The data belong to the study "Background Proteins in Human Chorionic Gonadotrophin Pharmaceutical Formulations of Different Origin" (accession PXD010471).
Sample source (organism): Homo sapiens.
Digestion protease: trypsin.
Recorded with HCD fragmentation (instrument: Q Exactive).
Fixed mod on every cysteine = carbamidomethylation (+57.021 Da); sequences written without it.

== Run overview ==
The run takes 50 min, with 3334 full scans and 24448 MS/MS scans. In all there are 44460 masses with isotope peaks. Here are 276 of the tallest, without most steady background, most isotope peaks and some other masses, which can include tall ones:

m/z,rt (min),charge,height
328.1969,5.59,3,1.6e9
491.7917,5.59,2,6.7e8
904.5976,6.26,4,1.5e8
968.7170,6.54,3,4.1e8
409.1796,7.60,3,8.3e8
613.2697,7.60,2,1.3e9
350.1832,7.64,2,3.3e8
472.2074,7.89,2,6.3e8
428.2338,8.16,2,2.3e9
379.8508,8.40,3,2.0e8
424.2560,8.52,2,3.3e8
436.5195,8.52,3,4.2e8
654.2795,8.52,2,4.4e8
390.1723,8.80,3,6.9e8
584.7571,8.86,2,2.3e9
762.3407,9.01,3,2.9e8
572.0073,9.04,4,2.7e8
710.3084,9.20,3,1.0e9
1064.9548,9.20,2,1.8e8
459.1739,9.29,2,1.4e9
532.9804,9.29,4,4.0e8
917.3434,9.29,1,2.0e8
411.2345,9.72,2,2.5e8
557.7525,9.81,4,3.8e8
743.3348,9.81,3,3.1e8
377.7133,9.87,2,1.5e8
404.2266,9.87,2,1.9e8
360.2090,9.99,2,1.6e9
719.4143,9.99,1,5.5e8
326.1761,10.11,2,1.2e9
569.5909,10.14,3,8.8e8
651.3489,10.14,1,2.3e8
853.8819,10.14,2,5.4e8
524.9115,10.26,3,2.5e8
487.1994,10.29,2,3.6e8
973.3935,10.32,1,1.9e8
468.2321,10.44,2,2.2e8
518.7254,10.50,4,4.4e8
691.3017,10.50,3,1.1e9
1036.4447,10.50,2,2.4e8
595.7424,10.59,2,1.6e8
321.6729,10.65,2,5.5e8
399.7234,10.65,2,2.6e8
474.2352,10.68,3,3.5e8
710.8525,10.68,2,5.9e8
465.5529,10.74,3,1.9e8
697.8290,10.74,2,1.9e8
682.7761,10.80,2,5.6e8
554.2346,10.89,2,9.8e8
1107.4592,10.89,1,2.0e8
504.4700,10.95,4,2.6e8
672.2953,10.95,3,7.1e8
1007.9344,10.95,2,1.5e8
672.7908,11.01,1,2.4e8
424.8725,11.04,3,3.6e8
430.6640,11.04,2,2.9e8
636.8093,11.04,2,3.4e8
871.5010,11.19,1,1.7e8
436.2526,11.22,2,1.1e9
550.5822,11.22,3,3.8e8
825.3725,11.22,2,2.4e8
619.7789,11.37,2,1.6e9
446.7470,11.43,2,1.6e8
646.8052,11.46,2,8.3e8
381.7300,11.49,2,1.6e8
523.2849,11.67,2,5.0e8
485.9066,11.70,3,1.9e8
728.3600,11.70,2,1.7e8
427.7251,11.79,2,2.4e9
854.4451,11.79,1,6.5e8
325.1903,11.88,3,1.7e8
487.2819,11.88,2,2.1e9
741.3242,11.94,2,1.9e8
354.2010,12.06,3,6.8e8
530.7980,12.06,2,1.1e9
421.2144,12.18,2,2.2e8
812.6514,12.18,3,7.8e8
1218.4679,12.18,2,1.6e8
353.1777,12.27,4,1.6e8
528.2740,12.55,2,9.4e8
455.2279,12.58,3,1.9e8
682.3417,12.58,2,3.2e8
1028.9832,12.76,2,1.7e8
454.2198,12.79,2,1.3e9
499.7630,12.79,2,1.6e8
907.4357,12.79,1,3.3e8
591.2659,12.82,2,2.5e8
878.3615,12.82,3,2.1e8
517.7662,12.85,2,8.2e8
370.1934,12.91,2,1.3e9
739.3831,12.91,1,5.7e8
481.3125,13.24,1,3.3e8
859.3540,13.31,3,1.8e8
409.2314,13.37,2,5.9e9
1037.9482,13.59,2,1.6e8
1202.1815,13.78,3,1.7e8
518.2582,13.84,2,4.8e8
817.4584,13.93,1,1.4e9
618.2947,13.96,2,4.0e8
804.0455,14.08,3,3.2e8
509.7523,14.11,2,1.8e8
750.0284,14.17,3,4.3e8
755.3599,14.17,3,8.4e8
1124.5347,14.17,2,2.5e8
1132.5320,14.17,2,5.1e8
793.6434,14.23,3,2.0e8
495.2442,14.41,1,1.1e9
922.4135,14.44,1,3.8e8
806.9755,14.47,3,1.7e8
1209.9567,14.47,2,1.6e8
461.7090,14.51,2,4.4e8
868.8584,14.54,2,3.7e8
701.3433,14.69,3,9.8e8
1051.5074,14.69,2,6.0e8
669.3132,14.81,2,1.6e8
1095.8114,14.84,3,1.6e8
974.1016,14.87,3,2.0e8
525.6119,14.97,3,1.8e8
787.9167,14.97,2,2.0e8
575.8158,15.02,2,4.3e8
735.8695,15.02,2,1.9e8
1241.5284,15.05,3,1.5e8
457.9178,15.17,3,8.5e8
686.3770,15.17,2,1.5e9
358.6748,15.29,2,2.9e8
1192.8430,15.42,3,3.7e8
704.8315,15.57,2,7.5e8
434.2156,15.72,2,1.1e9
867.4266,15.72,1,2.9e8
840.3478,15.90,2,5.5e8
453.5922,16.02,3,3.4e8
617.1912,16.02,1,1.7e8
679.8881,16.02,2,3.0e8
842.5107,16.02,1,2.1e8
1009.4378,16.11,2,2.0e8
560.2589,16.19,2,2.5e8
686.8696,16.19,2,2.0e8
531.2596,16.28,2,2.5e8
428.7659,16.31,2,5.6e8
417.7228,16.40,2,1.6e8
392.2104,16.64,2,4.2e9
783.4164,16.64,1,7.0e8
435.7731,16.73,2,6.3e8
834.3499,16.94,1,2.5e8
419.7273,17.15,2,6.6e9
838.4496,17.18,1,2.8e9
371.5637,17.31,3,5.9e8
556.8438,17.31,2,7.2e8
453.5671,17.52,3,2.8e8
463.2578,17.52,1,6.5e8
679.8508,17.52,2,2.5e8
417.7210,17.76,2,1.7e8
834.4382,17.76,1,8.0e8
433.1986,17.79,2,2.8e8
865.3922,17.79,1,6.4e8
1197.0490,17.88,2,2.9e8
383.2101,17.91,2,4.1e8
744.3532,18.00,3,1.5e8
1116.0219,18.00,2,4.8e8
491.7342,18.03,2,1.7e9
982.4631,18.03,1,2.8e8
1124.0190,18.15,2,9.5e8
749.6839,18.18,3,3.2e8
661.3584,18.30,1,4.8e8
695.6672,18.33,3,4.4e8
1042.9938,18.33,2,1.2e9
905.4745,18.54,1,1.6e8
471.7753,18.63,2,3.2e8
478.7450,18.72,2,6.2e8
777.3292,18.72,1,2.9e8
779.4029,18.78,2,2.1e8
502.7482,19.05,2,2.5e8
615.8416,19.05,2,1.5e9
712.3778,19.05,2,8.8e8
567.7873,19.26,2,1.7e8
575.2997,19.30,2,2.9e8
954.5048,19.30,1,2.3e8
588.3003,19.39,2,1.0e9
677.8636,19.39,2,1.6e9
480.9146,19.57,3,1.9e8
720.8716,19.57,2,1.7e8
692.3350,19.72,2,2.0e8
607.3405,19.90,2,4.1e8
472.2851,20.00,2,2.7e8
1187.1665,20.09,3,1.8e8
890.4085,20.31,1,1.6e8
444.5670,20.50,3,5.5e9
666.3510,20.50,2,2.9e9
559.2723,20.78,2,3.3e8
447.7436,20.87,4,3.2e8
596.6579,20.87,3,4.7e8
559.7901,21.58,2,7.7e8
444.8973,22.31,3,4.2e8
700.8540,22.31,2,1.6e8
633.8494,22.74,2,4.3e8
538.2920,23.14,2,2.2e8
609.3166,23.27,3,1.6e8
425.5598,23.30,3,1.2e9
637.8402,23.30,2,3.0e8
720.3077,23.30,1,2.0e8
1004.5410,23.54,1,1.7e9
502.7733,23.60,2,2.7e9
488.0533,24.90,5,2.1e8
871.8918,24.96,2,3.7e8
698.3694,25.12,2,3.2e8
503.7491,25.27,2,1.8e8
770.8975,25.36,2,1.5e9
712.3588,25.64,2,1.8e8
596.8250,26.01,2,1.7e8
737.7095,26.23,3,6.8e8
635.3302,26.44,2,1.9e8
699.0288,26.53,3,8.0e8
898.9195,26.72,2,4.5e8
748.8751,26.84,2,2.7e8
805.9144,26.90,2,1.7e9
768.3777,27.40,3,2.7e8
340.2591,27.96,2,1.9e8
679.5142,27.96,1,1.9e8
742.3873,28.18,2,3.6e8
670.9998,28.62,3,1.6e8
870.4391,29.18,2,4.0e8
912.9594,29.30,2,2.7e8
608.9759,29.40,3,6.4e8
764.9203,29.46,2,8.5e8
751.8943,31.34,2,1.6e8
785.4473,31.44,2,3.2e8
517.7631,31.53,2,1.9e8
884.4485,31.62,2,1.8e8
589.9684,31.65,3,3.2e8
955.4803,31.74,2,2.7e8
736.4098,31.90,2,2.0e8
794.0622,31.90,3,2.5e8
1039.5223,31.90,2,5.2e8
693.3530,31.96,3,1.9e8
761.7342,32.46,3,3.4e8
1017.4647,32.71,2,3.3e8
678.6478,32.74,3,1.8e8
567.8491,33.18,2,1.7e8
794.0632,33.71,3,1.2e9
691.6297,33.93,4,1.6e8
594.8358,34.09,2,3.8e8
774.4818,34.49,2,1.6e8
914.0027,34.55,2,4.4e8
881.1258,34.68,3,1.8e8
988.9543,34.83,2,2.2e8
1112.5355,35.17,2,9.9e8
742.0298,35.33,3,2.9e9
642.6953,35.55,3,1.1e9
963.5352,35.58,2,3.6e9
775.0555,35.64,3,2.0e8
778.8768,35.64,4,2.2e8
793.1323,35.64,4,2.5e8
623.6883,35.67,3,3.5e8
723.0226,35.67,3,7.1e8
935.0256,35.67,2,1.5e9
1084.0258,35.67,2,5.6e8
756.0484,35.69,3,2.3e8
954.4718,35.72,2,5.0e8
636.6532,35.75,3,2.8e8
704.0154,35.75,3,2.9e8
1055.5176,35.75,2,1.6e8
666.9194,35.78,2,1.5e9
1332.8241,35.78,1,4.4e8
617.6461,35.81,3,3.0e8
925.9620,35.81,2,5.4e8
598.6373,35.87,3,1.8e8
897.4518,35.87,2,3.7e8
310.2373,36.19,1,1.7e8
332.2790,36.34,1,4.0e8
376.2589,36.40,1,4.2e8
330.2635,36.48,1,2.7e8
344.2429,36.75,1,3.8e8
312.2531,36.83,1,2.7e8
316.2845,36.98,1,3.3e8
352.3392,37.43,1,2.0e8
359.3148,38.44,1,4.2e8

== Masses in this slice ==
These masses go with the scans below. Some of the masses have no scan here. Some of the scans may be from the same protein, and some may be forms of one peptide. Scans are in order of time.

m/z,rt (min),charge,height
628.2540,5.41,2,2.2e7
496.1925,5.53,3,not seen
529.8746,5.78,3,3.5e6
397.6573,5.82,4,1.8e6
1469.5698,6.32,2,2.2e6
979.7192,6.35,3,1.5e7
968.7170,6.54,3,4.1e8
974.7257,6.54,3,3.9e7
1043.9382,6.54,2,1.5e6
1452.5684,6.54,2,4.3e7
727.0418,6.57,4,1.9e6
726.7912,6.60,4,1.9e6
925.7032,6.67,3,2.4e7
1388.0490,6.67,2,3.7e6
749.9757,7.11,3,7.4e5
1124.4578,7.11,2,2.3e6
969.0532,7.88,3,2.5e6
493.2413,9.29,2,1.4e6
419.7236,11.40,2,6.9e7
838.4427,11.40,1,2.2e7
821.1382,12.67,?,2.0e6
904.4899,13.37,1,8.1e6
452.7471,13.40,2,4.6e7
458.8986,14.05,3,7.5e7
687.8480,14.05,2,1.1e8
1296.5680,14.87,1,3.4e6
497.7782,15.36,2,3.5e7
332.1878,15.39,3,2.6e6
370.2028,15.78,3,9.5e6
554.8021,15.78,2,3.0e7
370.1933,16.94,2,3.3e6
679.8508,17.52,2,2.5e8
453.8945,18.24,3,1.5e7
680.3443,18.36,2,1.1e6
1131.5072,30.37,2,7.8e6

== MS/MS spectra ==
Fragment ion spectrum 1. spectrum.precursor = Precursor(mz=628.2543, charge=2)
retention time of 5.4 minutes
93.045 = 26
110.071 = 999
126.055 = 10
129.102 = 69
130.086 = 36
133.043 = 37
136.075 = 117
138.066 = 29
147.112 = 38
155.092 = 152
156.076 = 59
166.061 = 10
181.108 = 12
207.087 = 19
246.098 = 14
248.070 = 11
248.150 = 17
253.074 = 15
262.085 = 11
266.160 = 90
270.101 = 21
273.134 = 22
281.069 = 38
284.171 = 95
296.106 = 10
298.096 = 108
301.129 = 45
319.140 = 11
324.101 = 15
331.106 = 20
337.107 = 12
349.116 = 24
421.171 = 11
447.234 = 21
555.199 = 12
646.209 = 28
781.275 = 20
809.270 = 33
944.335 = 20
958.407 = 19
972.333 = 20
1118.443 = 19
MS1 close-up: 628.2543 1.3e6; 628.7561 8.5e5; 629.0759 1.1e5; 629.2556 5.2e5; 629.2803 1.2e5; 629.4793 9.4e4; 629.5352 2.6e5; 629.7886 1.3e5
Top candidate: HCSTCYYHK
P(correct): 99%
From: Glycoprotein hormones alpha chain (CGA, P01215)
Assignments:
110.07,immonium H
129.10,y1-H2O
130.09,y1-NH3
133.04,immonium C(cam)
136.08,immonium Y
147.11,y1
248.07,internal CS
262.09,internal TC
266.16,y2-H2O
270.10,a2
273.13,internal YH-CO
284.17,y2
296.11,internal CY-CO
298.10,b2
301.13,internal YH
324.10,internal CY
331.11,internal CST-H2O
349.12,internal CST
447.23,y3
555.20,b8^2+
646.21,b5
781.28,a6
809.27,b6
944.34,a7
958.41,y7
972.33,b7
1118.44,y8

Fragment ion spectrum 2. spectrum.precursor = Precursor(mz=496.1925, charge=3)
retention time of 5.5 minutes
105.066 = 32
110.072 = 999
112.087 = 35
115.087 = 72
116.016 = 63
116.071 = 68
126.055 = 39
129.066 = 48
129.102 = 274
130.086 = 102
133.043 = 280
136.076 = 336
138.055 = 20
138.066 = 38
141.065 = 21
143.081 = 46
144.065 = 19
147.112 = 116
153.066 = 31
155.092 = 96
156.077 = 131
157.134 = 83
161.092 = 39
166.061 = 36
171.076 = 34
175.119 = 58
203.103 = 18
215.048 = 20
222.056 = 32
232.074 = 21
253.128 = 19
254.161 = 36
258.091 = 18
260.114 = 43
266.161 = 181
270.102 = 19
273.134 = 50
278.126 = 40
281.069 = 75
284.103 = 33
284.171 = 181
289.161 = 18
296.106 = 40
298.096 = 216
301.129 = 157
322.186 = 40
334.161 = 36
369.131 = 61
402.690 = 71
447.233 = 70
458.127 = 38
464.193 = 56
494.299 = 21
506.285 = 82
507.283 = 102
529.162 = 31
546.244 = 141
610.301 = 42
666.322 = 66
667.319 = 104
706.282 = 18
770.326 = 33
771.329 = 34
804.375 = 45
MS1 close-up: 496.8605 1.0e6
Compared with scan 1, the neutral mass is about 231.06 Da heavier. The peaks in common include that scan's y1, y2 and y3. Moved by the same mass: that scan's b2 to 529.16 (b4 here).
Top candidate: ACHCSTCYYHK
P(correct): 99%
From: Glycoprotein hormones alpha chain (CGA, P01215)
Assignments:
110.07,immonium H
129.10,y1-H2O
130.09,y1-NH3
133.04,immonium C(cam)
136.08,immonium Y
147.11,y1
232.07,b2
266.16,y2-H2O
284.17,y2
369.13,b3
447.23,y3
458.13,internal CHC
464.19,internal YYH
529.16,b4
610.30,y4
770.33,y5

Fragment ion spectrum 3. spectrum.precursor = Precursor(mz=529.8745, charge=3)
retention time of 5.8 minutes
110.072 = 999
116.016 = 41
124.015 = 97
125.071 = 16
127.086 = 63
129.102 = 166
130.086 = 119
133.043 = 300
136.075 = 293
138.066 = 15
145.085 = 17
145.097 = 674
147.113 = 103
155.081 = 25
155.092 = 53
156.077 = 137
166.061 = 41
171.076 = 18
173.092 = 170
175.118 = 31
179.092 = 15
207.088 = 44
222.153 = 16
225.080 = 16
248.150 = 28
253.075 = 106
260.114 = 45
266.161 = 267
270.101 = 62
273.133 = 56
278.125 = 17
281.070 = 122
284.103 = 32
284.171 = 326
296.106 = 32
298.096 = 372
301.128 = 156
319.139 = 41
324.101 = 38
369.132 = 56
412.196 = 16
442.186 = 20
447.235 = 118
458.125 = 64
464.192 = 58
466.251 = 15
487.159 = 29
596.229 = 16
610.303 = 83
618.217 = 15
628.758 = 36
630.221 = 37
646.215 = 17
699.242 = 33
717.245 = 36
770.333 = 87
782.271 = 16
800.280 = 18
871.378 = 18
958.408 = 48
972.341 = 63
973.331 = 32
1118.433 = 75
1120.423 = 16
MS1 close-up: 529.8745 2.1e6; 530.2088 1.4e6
Compared with scan 2, this peptide measures about 101.05 Da heavier. Recurring here: scan 2's y1, y2, y3, y4 and y5.
Top candidate: TACHCSTCYYHK
P(correct): 99%
From: Glycoprotein hormones alpha chain (CGA, P01215)
Assignments:
110.07,immonium H
129.10,y1-H2O
130.09,y1-NH3
133.04,immonium C(cam)
136.08,immonium Y
145.10,a2
147.11,y1
155.08,b2-H2O
173.09,b2
266.16,y2-H2O
270.10,internal CH-CO
273.13,internal YH-CO
284.17,y2
296.11,internal CY-CO
298.10,internal CH
301.13,internal YH
324.10,internal CY
369.13,internal ACH
447.24,y3
458.13,internal CHC
464.19,internal YYH
610.30,y4
699.24,b6-H2O
717.25,b6
770.33,y5
800.28,b7-H2O
871.38,y6
958.41,y7
1118.43,y8

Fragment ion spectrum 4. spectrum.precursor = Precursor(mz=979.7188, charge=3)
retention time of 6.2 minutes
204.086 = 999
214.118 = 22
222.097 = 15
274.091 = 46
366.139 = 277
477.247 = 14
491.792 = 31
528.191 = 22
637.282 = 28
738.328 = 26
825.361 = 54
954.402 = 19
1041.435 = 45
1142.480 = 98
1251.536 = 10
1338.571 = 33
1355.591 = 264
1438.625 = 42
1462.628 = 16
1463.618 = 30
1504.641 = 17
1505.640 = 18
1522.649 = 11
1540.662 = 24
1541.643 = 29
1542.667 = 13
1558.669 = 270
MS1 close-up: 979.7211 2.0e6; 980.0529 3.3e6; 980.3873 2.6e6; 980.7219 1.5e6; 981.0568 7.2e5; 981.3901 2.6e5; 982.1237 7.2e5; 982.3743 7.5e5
Top candidate: N(+1581.56)VTSESTCCVAK
P(correct): 90%
From: Glycoprotein hormones alpha chain (CGA, P01215)
Assignments:
204.09,ox HexNAc
214.12,b2
366.14,ox HexHexNAc
477.25,y4
528.19,ox Hex2HexNAc
637.28,y5
738.33,y6
825.36,y7
954.40,y8
1041.44,y9
1142.48,y10
1355.59,Y0
1558.67,Y1

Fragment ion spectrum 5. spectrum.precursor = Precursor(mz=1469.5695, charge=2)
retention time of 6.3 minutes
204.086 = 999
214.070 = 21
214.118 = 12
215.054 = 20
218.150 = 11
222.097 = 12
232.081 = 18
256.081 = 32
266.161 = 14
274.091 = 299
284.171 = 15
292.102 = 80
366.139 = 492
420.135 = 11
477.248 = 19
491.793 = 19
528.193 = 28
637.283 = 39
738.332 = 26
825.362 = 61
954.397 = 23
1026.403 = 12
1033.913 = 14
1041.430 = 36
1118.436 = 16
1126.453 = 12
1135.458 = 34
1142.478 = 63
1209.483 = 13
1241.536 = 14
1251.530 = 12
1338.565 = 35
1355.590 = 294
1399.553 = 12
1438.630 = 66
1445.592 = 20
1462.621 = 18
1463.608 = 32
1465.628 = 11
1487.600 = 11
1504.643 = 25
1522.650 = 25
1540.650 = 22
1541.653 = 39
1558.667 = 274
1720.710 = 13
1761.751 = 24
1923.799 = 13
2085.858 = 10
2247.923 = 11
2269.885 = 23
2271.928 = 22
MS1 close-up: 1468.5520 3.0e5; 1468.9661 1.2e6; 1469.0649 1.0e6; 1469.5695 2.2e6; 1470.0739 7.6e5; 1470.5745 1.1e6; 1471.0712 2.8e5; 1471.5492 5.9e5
Top candidate: NVTSESTCCVAK plus an N-glycan near 1582 Da; its composition is open, taking the precursor as the M+1 isotope peak
P(correct): 90%
From: Glycoprotein hormones alpha chain (CGA, P01215)
Assignments:
204.09,ox HexNAc
214.12,b2
218.15,y2
366.14,ox HexHexNAc
420.14,internal CCV
477.25,y4
528.19,ox Hex2HexNAc
637.28,y5
738.33,y6
825.36,y7
954.40,y8
1041.43,y9
1142.48,y10
1209.48,b11
1241.54,y11
1355.59,Y0
1558.67,Y1
1761.75,Y2
1923.80,Y3
2085.86,Y4
2247.92,Y5

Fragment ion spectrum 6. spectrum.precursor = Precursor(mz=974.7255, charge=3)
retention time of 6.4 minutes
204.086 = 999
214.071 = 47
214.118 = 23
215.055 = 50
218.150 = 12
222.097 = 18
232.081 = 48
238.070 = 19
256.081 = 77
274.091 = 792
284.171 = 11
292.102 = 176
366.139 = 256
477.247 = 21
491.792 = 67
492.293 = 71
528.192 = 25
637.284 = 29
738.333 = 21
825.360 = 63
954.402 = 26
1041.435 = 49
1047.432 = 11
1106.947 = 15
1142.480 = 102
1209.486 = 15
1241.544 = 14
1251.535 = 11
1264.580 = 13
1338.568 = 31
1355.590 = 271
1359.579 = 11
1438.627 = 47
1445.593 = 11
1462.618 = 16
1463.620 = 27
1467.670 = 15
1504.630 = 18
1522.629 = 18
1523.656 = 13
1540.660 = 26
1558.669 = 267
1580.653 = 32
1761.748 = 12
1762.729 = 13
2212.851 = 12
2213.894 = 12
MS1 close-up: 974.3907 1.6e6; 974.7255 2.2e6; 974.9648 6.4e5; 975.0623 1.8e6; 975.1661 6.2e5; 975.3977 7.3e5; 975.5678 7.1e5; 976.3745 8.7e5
Top candidate: NVTSESTCCVAK with an N-glycan of about 1566 Da, composition not settled, taking the precursor as the M+1 isotope peak
P(correct): 90%
From: Glycoprotein hormones alpha chain (CGA, P01215)
Assignments:
204.09,ox HexNAc
214.12,b2
218.15,y2
366.14,ox HexHexNAc
477.25,y4
528.19,ox Hex2HexNAc
637.28,y5
738.33,y6
825.36,y7
954.40,y8
1041.44,y9
1142.48,y10
1209.49,b11
1241.54,y11
1355.59,Y0
1558.67,Y1
1761.75,Y2

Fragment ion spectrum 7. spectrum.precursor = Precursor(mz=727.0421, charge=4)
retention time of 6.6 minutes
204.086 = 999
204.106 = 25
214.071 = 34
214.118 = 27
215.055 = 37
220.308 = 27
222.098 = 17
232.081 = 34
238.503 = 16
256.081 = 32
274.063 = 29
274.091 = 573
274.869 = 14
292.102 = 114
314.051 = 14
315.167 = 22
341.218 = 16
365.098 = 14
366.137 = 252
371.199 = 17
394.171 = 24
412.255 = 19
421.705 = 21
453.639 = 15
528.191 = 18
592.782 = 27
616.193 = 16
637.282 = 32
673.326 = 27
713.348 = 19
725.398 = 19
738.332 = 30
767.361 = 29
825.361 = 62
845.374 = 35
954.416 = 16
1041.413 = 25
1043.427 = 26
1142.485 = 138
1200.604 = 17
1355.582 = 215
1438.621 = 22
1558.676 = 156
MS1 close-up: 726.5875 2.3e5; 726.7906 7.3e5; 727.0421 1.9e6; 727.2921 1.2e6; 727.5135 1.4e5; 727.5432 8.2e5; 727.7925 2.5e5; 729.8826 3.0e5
Top candidate: N(+1548.54)VTSESTCCVAK picked at isotope +1
P(correct): 90%
From: Glycoprotein hormones alpha chain (CGA, P01215)
Assignments:
204.09,ox HexNAc
214.12,b2
274.09,ox NeuAc-H2O
292.10,ox NeuAc
315.17,b3
366.14,ox HexHexNAc
528.19,ox Hex2HexNAc
637.28,y5
738.33,y6
825.36,y7
1043.43,Y4^2+
1142.49,y10
1558.68,Y1

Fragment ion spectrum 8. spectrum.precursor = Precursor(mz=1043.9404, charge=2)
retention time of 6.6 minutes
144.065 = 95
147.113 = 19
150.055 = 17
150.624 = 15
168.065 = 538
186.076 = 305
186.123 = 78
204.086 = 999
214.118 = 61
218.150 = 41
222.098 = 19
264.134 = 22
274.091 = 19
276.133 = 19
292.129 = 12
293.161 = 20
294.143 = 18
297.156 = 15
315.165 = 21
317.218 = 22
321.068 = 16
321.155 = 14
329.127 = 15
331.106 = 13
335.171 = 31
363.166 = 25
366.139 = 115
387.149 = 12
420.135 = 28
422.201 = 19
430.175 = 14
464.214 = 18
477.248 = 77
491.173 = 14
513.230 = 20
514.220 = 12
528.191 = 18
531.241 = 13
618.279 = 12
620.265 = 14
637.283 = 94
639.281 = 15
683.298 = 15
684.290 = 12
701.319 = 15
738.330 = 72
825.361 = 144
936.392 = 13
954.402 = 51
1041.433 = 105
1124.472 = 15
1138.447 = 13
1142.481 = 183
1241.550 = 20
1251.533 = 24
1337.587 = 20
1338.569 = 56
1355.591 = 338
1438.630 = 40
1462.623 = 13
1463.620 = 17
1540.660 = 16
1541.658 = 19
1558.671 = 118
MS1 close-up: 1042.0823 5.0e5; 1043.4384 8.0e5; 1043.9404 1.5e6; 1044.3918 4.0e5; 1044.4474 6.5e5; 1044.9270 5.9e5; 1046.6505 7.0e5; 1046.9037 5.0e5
Top candidate: N(+730.26)VTSESTCCVAK picked at isotope +1
P(correct): 90%
From: Glycoprotein hormones alpha chain (CGA, P01215)
Assignments:
144.07,ox HexNAc fragment
147.11,y1
168.07,ox HexNAc-2H2O
186.08,ox HexNAc-H2O
186.12,a2
204.09,ox HexNAc
214.12,b2
218.15,y2
297.16,b3-H2O
315.17,b3
317.22,y3
321.07,internal CC
366.14,ox HexHexNAc
420.14,internal CCV
477.25,y4
491.17,internal CCVA
513.23,b5-H2O
514.22,b5-NH3
528.19,ox Hex2HexNAc
531.24,b5
618.28,b6
637.28,y5
738.33,y6
825.36,y7
936.39,y8-H2O
954.40,y8
1041.43,y9
1124.47,y10-H2O
1138.45,b10
1142.48,y10
1241.55,y11
1355.59,Y0
1558.67,Y1

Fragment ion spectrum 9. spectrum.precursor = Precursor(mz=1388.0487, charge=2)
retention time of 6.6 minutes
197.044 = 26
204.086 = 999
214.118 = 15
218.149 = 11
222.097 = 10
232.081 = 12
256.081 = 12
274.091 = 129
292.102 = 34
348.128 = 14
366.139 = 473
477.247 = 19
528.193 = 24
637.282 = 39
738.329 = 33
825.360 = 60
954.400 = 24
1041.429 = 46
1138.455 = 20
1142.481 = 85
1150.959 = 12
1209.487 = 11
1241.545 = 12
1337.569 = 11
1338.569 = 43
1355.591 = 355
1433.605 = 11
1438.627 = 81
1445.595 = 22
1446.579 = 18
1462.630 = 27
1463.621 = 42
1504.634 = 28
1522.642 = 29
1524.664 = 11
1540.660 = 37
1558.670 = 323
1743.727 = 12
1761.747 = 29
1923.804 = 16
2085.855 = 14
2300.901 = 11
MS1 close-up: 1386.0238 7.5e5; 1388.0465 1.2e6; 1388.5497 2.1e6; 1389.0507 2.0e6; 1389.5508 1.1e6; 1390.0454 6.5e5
Top candidate: NVTSESTCCVAK plus an N-glycan near 1419 Da; its composition is open
P(correct): 90%
From: Glycoprotein hormones alpha chain (CGA, P01215)
Assignments:
204.09,ox HexNAc
214.12,b2
218.15,y2
366.14,ox HexHexNAc
477.25,y4
528.19,ox Hex2HexNAc
637.28,y5
738.33,y6
825.36,y7
954.40,y8
1041.43,y9
1138.46,b10
1142.48,y10
1209.49,b11
1241.55,y11
1355.59,Y0
1558.67,Y1
1761.75,Y2
1923.80,Y3
2085.86,Y4

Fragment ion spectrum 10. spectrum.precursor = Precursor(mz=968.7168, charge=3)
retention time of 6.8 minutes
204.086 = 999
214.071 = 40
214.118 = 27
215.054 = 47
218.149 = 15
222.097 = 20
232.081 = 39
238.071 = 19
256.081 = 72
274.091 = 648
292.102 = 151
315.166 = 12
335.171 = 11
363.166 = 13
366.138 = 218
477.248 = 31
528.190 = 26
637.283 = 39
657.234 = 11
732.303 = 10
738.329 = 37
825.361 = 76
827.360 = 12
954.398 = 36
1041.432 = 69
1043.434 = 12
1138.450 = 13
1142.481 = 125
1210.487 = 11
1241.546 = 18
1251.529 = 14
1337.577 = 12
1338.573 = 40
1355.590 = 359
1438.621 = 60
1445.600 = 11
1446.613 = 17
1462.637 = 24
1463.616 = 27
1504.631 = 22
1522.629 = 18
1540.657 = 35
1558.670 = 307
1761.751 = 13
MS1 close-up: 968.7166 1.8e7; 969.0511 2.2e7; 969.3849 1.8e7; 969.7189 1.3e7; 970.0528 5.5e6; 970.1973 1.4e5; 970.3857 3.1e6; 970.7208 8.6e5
Top candidate: N(+1548.54)VTSESTCCVAK
P(correct): 90%
From: Glycoprotein hormones alpha chain (CGA, P01215)
Assignments:
204.09,ox HexNAc
214.12,b2
218.15,y2
274.09,ox NeuAc-H2O
292.10,ox NeuAc
315.17,b3
366.14,ox HexHexNAc
477.25,y4
528.19,ox Hex2HexNAc
637.28,y5
657.23,ox HexHexNAcNeuAc
738.33,y6
825.36,y7
954.40,y8
1041.43,y9
1043.43,Y4^2+
1138.45,b10
1142.48,y10
1241.55,y11
1355.59,Y0
1558.67,Y1
1761.75,Y2

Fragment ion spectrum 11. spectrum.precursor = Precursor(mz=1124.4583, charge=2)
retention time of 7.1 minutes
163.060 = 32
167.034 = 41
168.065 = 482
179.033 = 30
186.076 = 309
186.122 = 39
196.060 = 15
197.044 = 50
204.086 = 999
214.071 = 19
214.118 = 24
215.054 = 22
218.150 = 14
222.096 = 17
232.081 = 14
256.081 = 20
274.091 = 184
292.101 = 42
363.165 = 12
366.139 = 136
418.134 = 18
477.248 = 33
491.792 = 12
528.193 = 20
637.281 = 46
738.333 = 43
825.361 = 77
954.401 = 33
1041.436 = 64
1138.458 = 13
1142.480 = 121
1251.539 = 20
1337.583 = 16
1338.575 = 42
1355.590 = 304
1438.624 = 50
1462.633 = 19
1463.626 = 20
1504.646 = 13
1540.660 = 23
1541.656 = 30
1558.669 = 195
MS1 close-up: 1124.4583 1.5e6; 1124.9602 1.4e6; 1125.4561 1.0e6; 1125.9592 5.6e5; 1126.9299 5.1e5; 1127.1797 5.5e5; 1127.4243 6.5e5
Top candidate: NVTSESTCCVAK plus an N-glycan near 892 Da; its composition is open
P(correct): 90%
From: Glycoprotein hormones alpha chain (CGA, P01215)
Assignments:
168.07,ox HexNAc-2H2O
186.08,ox HexNAc-H2O
186.12,a2
204.09,ox HexNAc
214.12,b2
218.15,y2
366.14,ox HexHexNAc
477.25,y4
528.19,ox Hex2HexNAc
637.28,y5
738.33,y6
825.36,y7
954.40,y8
1041.44,y9
1138.46,b10
1142.48,y10
1355.59,Y0
1558.67,Y1

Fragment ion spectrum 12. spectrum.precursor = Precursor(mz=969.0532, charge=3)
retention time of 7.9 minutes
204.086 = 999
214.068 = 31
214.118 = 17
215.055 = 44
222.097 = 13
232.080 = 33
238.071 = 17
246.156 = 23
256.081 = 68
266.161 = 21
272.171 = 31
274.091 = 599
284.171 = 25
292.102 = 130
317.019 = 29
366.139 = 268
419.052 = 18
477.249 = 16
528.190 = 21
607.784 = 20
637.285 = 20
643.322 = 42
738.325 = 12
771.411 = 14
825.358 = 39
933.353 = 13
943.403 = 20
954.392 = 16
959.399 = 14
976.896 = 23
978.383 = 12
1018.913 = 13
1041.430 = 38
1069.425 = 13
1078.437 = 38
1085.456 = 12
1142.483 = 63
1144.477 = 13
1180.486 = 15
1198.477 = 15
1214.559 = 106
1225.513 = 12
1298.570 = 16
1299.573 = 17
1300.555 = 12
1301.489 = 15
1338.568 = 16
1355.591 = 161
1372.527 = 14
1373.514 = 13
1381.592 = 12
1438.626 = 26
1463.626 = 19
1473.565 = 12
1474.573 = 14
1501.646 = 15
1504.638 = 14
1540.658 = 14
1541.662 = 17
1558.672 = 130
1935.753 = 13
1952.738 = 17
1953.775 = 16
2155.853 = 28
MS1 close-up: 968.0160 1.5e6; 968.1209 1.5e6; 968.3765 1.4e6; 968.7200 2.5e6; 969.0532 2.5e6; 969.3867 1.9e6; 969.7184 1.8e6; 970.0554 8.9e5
Top candidate: N(+1548.54)VTSESTCCVAK picked at isotope +1
P(correct): 90%
From: Glycoprotein hormones alpha chain (CGA, P01215)
Assignments:
204.09,ox HexNAc
214.12,b2
274.09,ox NeuAc-H2O
292.10,ox NeuAc
366.14,ox HexHexNAc
477.25,y4
528.19,ox Hex2HexNAc
637.29,y5
738.33,y6
825.36,y7
954.39,y8
1041.43,y9
1142.48,y10
1355.59,Y0
1558.67,Y1

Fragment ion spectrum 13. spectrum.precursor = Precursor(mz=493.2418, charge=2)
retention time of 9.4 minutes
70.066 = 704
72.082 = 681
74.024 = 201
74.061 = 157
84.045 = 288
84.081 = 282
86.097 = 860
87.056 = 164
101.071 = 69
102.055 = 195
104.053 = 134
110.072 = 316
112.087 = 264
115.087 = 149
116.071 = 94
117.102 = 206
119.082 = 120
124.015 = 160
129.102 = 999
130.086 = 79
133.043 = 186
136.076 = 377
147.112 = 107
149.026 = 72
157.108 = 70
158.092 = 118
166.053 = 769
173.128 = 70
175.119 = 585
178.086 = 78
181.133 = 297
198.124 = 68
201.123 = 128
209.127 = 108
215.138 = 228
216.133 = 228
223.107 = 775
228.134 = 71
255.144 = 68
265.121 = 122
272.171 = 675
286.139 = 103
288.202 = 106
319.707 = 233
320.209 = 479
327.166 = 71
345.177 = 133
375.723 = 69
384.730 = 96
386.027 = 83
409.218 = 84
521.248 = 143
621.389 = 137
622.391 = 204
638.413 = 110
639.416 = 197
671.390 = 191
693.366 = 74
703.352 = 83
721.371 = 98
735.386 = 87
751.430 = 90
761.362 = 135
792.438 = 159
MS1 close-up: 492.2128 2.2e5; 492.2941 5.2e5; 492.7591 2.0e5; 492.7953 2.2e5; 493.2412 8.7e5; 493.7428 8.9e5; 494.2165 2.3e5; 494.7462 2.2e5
Top candidate: SYNRVTVM(+15.99)
P(correct): 55%
From: Glycoprotein hormones alpha chain (CGA, P01215), if the peptide is right
Assignments:
72.08,immonium V
74.06,immonium T
87.06,immonium N
102.06,y1-CH4SO
104.05,immonium M
112.09,immonium R-NH3
136.08,immonium Y
166.05,y1
201.12,y2-CH4SO
223.11,a2
265.12,y2
521.25,b4
671.39,y6-CH4SO
693.37,a6
703.35,b6-H2O
721.37,b6
735.39,y6

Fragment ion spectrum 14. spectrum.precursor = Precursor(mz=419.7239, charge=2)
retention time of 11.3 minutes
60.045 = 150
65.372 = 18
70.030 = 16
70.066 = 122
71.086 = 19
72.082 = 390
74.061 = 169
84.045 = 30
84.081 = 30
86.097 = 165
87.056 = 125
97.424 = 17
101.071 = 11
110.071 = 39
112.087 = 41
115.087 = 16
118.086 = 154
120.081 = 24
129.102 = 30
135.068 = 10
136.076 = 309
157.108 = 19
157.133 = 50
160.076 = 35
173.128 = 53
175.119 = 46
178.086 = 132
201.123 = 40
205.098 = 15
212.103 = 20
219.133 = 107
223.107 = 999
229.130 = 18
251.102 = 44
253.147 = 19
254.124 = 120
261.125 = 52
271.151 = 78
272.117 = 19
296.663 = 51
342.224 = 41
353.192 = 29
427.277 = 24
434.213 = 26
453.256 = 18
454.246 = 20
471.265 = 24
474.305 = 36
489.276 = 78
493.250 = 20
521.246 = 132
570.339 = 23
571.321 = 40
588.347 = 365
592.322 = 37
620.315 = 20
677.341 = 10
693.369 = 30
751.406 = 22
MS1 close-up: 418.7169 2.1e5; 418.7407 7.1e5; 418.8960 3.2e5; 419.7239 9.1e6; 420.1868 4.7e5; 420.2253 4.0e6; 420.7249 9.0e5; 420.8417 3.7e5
Top candidate: SYNRVTV
P(correct): 99%
From: Glycoprotein hormones alpha chain (CGA, P01215)
Assignments:
60.05,a1
72.08,immonium V
74.06,immonium T
87.06,immonium N
112.09,immonium R-NH3
118.09,y1
136.08,immonium Y
201.12,y2-H2O
219.13,y2
223.11,a2
251.10,b2
261.13,b4^2+
271.15,internal NR
434.21,internal YNR
471.27,internal NRVT
474.31,y4
493.25,a4
521.25,b4
570.34,y5-H2O
571.32,y5-NH3
588.35,y5
592.32,a5
620.32,b5
751.41,y6

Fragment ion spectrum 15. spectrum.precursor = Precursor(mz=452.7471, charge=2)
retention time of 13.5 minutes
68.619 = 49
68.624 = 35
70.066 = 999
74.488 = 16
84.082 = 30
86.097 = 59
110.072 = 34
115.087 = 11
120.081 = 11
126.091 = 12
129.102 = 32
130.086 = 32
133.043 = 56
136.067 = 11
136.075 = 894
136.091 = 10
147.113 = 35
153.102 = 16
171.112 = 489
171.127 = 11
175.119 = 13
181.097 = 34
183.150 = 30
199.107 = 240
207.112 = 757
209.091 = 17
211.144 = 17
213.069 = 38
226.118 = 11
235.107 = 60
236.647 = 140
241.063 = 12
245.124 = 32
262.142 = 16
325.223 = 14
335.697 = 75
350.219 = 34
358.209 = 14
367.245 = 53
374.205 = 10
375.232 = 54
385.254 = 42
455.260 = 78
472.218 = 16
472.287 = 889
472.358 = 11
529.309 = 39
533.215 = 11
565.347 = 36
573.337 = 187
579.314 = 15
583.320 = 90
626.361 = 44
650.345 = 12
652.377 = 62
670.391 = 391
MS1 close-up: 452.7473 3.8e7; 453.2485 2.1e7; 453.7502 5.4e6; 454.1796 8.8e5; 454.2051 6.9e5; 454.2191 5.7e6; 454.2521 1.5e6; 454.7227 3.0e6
Top candidate: AYPTPLRS
P(correct): 95%
From: Glycoprotein hormones alpha chain (CGA, P01215)
Assignments:
70.07,immonium P
86.10,immonium L/I
136.08,immonium Y
171.11,internal PT-CO
181.10,internal PT-H2O
183.15,internal PL-CO
199.11,internal PT
207.11,a2
211.14,internal PL
235.11,b2
236.65,y4^2+
245.12,y2-NH3
335.70,y6^2+
358.21,y3-NH3
367.25,internal PLR
375.23,y3
455.26,y4-NH3
472.29,y4
565.35,internal PTPLR
573.34,y5
652.38,y6-H2O
670.39,y6

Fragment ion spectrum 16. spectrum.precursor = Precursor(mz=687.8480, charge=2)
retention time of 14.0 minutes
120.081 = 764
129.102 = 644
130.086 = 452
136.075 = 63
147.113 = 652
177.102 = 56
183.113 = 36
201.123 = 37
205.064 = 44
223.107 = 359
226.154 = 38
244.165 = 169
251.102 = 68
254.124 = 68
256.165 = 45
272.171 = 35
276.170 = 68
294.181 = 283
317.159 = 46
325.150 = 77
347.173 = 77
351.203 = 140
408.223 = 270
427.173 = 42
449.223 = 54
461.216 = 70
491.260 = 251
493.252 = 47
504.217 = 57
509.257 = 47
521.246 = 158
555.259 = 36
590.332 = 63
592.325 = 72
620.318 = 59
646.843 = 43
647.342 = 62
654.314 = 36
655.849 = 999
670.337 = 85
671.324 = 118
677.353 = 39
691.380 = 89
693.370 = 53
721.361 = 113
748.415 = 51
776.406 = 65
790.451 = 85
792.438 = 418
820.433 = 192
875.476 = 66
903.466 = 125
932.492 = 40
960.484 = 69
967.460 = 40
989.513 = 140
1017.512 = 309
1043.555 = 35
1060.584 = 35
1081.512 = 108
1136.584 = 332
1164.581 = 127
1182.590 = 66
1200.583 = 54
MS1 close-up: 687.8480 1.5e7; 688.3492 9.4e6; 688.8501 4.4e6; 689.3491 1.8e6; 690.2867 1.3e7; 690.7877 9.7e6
Compared with scan 14, the neutral mass is about 536.25 Da heavier. The peaks in common include scan 14's b2, b4 and b5.
Top candidate: SYNRVTVM(+15.99)GGFK
P(correct): 99%
From: Glycoprotein hormones alpha chain (CGA, P01215)
Assignments:
120.08,immonium F
129.10,y1-H2O
130.09,y1-NH3
136.08,immonium Y
147.11,y1
183.11,internal VT-H2O
201.12,internal VT
205.06,internal M(+15.99)G
223.11,a2
251.10,b2
276.17,y2-H2O
294.18,y2
351.20,y3
408.22,y4
491.26,y5-CH4SO
493.25,a4
504.22,b4-NH3
521.25,b4
555.26,y5
590.33,y6-CH4SO
620.32,b5
655.85,parent-CH4SO^2+
691.38,y7-CH4SO
693.37,a6
721.36,b6
792.44,a7
820.43,b7
903.47,b8-CH4SO
960.48,b9-CH4SO
967.46,b8
1017.51,b10-CH4SO
1060.58,y10-CH4SO
1081.51,b10
1164.58,b11-CH4SO

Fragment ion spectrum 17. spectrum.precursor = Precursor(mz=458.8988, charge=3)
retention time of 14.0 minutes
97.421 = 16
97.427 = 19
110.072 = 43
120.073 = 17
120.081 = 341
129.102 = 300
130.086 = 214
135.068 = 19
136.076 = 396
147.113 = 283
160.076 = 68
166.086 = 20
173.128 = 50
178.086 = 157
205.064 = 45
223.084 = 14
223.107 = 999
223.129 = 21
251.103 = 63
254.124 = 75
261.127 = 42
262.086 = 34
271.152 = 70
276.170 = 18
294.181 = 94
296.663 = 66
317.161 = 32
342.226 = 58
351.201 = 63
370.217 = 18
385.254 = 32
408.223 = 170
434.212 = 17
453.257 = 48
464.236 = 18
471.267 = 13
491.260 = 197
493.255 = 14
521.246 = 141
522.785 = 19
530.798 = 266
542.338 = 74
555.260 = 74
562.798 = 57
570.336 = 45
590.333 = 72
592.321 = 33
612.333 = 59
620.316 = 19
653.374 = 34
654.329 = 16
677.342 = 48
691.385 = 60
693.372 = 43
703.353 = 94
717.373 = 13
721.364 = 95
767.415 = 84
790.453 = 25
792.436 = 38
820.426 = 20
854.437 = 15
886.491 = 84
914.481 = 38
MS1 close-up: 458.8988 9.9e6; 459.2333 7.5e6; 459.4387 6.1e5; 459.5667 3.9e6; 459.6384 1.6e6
The same neutral mass as scan 16, in a different charge state and at about the same time. The peaks in common include scan 16's b5, b6, b7, y1, y2, y3, y4 and y5.
Top candidate: SYNRVTVM(+15.99)GGFK
P(correct): 99%
From: Glycoprotein hormones alpha chain (CGA, P01215)
Assignments:
120.08,immonium F
129.10,y1-H2O
130.09,y1-NH3
136.08,immonium Y
147.11,y1
205.06,internal M(+15.99)G
223.11,a2
251.10,b2
261.13,b4^2+
262.09,internal M(+15.99)GG
271.15,internal NR
276.17,y2-H2O
294.18,y2
351.20,y3
370.22,internal NRV
408.22,y4
434.21,internal YNR
471.27,internal NRVT
491.26,y5-CH4SO
493.26,a4
521.25,b4
530.80,y10-CH4SO^2+
555.26,y5
562.80,y10^2+
590.33,y6-CH4SO
592.32,a5
620.32,b5
654.33,y6
693.37,a6
703.35,b6-H2O
721.36,b6
792.44,a7
820.43,b7
854.44,y8

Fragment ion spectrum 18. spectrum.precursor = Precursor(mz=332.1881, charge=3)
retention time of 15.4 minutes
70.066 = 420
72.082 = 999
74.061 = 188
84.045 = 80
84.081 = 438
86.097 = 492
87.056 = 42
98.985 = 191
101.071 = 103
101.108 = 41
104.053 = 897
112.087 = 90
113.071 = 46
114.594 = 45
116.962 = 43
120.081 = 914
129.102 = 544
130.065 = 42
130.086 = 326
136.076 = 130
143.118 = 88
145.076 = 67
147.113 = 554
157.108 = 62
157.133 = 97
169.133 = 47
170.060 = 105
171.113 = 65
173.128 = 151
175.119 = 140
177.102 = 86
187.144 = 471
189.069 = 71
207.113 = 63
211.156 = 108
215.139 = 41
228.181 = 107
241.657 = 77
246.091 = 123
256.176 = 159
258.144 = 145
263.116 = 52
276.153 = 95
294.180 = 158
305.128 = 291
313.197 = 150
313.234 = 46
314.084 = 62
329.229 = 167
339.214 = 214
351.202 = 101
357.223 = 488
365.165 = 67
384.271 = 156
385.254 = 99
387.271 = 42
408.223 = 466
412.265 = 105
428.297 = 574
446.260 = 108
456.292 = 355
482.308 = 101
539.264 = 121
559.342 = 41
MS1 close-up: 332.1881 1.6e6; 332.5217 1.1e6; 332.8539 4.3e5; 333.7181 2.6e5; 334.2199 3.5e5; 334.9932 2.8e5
Compared with scan 17, the neutral mass is about 380.13 Da lighter. The peaks in common include scan 17's y1, y2, y3 and y4.
Top candidate: RVTVMGGFK
P(correct): 99%
From: Glycoprotein hormones alpha chain (CGA, P01215)
Assignments:
72.08,immonium V
74.06,y1^2+
84.08,immonium K-NH3
101.11,immonium K
104.05,immonium M
112.09,immonium R-NH3
120.08,b2-NH3^2+
129.10,y1-H2O
130.09,y1-NH3
147.11,y1
189.07,internal MG
228.18,a2
246.09,internal MGG
256.18,b2
294.18,y2
329.23,a3
339.21,b3-H2O
351.20,y3
357.22,b3
408.22,y4
428.30,a4
456.29,b4
539.26,y5

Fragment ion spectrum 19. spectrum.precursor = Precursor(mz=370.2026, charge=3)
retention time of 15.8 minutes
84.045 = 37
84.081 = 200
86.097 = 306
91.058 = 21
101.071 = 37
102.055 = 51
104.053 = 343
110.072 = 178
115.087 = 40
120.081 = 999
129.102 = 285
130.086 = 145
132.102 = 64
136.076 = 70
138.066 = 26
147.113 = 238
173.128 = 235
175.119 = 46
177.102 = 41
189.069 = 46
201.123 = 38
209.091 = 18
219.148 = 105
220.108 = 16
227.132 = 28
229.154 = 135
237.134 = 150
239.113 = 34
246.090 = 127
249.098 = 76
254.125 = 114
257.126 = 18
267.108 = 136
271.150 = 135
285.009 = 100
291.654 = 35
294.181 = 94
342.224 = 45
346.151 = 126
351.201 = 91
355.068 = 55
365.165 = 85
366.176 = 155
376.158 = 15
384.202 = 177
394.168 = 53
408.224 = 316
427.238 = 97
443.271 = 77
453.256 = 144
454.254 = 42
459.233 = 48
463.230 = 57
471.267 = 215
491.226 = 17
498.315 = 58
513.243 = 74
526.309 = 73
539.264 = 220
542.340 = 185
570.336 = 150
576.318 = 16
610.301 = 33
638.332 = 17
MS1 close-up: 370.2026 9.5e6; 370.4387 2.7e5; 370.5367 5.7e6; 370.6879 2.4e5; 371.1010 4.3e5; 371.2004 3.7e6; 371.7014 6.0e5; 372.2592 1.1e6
Relative to scan 18, the neutral mass is about 114.04 Da heavier. Shared peaks include scan 18's y1, y2, y3, y4 and y5. Shifted by that mass: scan 18's b3 to 471.27 (b4 here), b4 to 570.34 (b5 here).
Top candidate: NRVTVMGGFK
P(correct): 99%
From: Glycoprotein hormones alpha chain (CGA, P01215)
Assignments:
84.08,immonium K-NH3
104.05,immonium M
120.08,immonium F
129.10,y1-H2O
130.09,y1-NH3
147.11,y1
173.13,internal VT-CO
177.10,b3-NH3^2+
189.07,internal MG
201.12,internal VT
227.13,b4-H2O^2+
246.09,internal MGG
254.13,b2-NH3
271.15,b2
294.18,y2
342.22,a3
351.20,y3
408.22,y4
443.27,a4
453.26,b4-H2O
471.27,b4
539.26,y5
542.34,a5
570.34,b5
638.33,y6

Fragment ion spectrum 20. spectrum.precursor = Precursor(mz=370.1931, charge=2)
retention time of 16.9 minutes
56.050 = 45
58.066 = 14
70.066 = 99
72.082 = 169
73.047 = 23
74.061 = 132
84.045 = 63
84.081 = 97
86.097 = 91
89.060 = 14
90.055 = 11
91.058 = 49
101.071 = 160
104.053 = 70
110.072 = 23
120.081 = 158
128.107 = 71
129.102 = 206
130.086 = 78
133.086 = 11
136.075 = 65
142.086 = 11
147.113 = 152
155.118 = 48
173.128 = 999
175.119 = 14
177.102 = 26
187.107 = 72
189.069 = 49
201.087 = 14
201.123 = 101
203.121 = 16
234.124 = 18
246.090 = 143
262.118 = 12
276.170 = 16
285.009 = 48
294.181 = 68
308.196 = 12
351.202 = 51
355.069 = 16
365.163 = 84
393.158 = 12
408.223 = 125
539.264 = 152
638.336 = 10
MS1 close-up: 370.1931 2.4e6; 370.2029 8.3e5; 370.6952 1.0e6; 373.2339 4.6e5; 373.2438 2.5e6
Against scan 18, this peptide measures about 255.17 Da lighter. The peaks in common include that scan's y1, y2, y3, y4 and y5. Shifted by that mass: that scan's b4 to 201.12 (b2 here).
Top candidate: TVMGGFK
P(correct): 99%
From: Glycoprotein hormones alpha chain (CGA, P01215)
Assignments:
72.08,immonium V
74.06,a1
84.08,immonium K-NH3
104.05,immonium M
120.08,immonium F
129.10,y1-H2O
130.09,y1-NH3
147.11,y1
173.13,a2
189.07,internal MG
201.12,b2
246.09,internal MGG
262.12,internal GGF
276.17,y2-H2O
294.18,y2
351.20,y3
393.16,internal MGGF
408.22,y4
539.26,y5
638.34,y6

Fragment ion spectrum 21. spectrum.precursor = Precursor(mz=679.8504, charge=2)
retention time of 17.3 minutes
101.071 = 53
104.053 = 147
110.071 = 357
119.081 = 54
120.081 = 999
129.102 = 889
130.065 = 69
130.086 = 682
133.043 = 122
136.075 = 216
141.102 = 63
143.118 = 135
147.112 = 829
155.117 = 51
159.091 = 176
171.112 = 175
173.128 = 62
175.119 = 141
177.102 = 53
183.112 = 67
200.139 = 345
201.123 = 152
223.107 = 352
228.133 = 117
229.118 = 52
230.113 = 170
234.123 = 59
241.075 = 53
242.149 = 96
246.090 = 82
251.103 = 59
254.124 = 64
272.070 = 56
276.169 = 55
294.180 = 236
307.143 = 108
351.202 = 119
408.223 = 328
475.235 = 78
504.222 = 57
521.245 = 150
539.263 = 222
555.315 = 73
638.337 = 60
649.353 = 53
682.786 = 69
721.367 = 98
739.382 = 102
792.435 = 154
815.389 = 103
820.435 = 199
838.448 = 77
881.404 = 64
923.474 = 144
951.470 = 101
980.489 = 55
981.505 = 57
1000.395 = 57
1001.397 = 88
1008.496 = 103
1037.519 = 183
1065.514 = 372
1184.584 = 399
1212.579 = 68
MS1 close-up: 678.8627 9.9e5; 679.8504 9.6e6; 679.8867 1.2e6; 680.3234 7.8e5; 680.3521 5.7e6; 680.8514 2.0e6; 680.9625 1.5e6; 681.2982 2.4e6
Compared with scan 17, the neutral mass is about 15.99 Da lighter. Recurring here: that scan's b2, b4, b6, b7, y1, y2, y3 and y4. Shifted by that mass: that scan's y5 to 539.26, y6 to 638.34, y8 to 838.45.
Top candidate: SYNRVTVMGGFK
P(correct): 99%
From: Glycoprotein hormones alpha chain (CGA, P01215)
Assignments:
104.05,immonium M
120.08,immonium F
129.10,y1-H2O
130.09,y1-NH3
136.08,immonium Y
147.11,y1
173.13,internal VT-CO
183.11,internal VT-H2O
201.12,internal VT
223.11,a2
246.09,internal MGG
251.10,b2
276.17,y2-H2O
294.18,y2
351.20,y3
408.22,y4
504.22,b4-NH3
521.25,b4
539.26,y5
638.34,y6
721.37,b6
739.38,y7
792.44,a7
820.44,b7
838.45,y8
923.47,a8
951.47,b8
1008.50,b9
1037.52,a10
1065.51,b10
1184.58,a11
1212.58,b11

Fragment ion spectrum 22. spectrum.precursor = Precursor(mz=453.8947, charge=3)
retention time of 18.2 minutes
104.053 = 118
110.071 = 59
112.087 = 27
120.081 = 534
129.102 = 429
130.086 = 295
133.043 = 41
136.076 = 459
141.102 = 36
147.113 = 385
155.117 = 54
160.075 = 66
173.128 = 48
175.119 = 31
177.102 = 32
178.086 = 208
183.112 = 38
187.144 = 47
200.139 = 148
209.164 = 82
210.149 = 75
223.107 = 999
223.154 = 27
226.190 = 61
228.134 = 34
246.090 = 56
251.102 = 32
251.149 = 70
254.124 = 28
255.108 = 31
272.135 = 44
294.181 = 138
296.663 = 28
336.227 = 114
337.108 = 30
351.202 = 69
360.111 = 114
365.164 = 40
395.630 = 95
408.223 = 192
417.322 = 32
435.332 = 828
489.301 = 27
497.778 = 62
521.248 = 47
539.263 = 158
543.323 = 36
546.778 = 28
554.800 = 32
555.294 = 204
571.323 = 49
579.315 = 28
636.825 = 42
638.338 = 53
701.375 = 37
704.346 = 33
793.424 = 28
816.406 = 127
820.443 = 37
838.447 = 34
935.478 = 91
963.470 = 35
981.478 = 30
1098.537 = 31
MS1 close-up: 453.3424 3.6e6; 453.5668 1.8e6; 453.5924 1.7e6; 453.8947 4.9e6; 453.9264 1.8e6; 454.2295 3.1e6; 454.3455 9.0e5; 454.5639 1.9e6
Compared with scan 21, this peptide measures about 0.98 Da heavier. The peaks in common include scan 21's b2, y1, y2, y3, y4, y5, y6 and y8.
Top candidate: SYN(+0.98)RVTVMGGFK
P(correct): 99%
From: Glycoprotein hormones alpha chain (CGA, P01215)
Assignments:
104.05,immonium M
112.09,immonium R-NH3
120.08,immonium F
129.10,y1-H2O
130.09,y1-NH3
136.08,immonium Y
147.11,y1
223.11,a2
246.09,internal MGG
251.10,b2
272.14,internal N(+0.98)R
294.18,y2
351.20,y3
408.22,y4
497.78,y9^2+
539.26,y5
546.78,y10-NH3^2+
555.29,y10^2+
636.83,y11^2+
638.34,y6
820.44,y8-H2O
838.45,y8

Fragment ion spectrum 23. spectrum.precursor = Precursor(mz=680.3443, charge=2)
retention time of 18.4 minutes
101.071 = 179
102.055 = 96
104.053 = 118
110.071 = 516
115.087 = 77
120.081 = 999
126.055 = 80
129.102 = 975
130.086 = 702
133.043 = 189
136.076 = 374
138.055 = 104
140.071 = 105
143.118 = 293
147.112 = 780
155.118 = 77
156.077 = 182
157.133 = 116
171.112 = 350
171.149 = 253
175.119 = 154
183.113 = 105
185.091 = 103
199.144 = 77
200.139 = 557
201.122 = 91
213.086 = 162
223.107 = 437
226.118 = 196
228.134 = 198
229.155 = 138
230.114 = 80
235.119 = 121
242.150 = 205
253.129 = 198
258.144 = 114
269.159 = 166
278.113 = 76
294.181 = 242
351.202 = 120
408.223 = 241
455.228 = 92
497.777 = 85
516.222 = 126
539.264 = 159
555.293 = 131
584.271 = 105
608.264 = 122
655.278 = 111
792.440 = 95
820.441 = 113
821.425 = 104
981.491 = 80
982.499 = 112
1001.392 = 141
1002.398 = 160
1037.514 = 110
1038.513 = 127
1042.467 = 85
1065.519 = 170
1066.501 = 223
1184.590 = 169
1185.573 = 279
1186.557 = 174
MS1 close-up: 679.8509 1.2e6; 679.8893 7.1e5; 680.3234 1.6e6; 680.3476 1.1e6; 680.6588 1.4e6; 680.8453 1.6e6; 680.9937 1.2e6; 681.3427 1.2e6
Same neutral mass as scan 22, at another charge and at about the same time. Shared peaks include that scan's y1, y2, y3, y4, y5, y9^2+ and y10^2+.
Top candidate: SYN(+0.98)RVTVMGGFK
P(correct): 95%
From: Glycoprotein hormones alpha chain (CGA, P01215)
Assignments:
104.05,immonium M
120.08,immonium F
129.10,y1-H2O
130.09,y1-NH3
136.08,immonium Y
147.11,y1
223.11,a2
294.18,y2
351.20,y3
408.22,y4
497.78,y9^2+
539.26,y5
555.29,y10^2+
820.44,y8-H2O
1066.50,b10

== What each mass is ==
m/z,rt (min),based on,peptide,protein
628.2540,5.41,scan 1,HCSTCYYHK,CGA
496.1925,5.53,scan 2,ACHCSTCYYHK,CGA
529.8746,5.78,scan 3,TACHCSTCYYHK,CGA
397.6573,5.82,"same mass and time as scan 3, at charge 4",TACHCSTCYYHK,CGA
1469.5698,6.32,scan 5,"NVTSESTCCVAK plus an N-glycan near 1582 Da; its composition is open, taking the precursor as the M+1 isotope peak",CGA
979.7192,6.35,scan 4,N(+1581.56)VTSESTCCVAK,CGA
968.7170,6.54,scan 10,N(+1548.54)VTSESTCCVAK,CGA
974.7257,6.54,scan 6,"NVTSESTCCVAK with an N-glycan of about 1566 Da, composition not settled, taking the precursor as the M+1 isotope peak",CGA
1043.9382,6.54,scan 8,N(+730.26)VTSESTCCVAK picked at isotope +1,CGA
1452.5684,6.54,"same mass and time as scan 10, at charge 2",N(+1548.54)VTSESTCCVAK,CGA
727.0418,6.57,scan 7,N(+1548.54)VTSESTCCVAK picked at isotope +1,CGA
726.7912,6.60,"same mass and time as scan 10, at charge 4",N(+1548.54)VTSESTCCVAK,CGA
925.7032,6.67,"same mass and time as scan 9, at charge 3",NVTSESTCCVAK plus an N-glycan near 1419 Da; its composition is open,CGA
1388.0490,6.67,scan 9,NVTSESTCCVAK carrying about 1419 Da of N-glycan of unsettled composition,CGA
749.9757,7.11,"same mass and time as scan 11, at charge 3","NVTSESTCCVAK with an N-glycan of about 892 Da, composition not settled",CGA
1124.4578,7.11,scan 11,NVTSESTCCVAK plus an N-glycan near 892 Da; its composition is open,CGA
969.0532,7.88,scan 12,N(+1548.54)VTSESTCCVAK picked at isotope +1,CGA
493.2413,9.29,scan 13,SYNRVTVM(+15.99) (uncertain),"CGA, if the peptide is right"
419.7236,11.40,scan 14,SYNRVTV,CGA
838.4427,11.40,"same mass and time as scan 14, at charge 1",SYNRVTV,CGA
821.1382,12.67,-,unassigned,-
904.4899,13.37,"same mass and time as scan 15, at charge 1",AYPTPLRS,CGA
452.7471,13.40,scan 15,AYPTPLRS,CGA
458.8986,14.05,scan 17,SYNRVTVM(+15.99)GGFK,CGA
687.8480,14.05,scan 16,SYNRVTVM(+15.99)GGFK,CGA
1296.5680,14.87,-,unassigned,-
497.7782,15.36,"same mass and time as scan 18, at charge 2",RVTVMGGFK,CGA
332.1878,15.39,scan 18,RVTVMGGFK,CGA
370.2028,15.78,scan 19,NRVTVMGGFK,CGA
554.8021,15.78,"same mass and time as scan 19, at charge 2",NRVTVMGGFK,CGA
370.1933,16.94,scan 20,TVMGGFK,CGA
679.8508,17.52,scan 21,SYNRVTVMGGFK,CGA
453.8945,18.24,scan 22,SYN(+0.98)RVTVMGGFK,CGA
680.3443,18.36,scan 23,SYN(+0.98)RVTVMGGFK,CGA
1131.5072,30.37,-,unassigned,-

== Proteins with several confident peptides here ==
- Scans 1, 2, 3, 4, 5, 6, 7, 8, 9, 10, 11, 12, 14, 15, 16, 17, 18, 19, 20, 21, 22 and 23: 10 peptides of Glycoprotein hormones alpha chain (CGA, P01215). These scans cover residues 60-67, 76-99 and 104-115 of its 116 residues. Scan 13 may belong here too.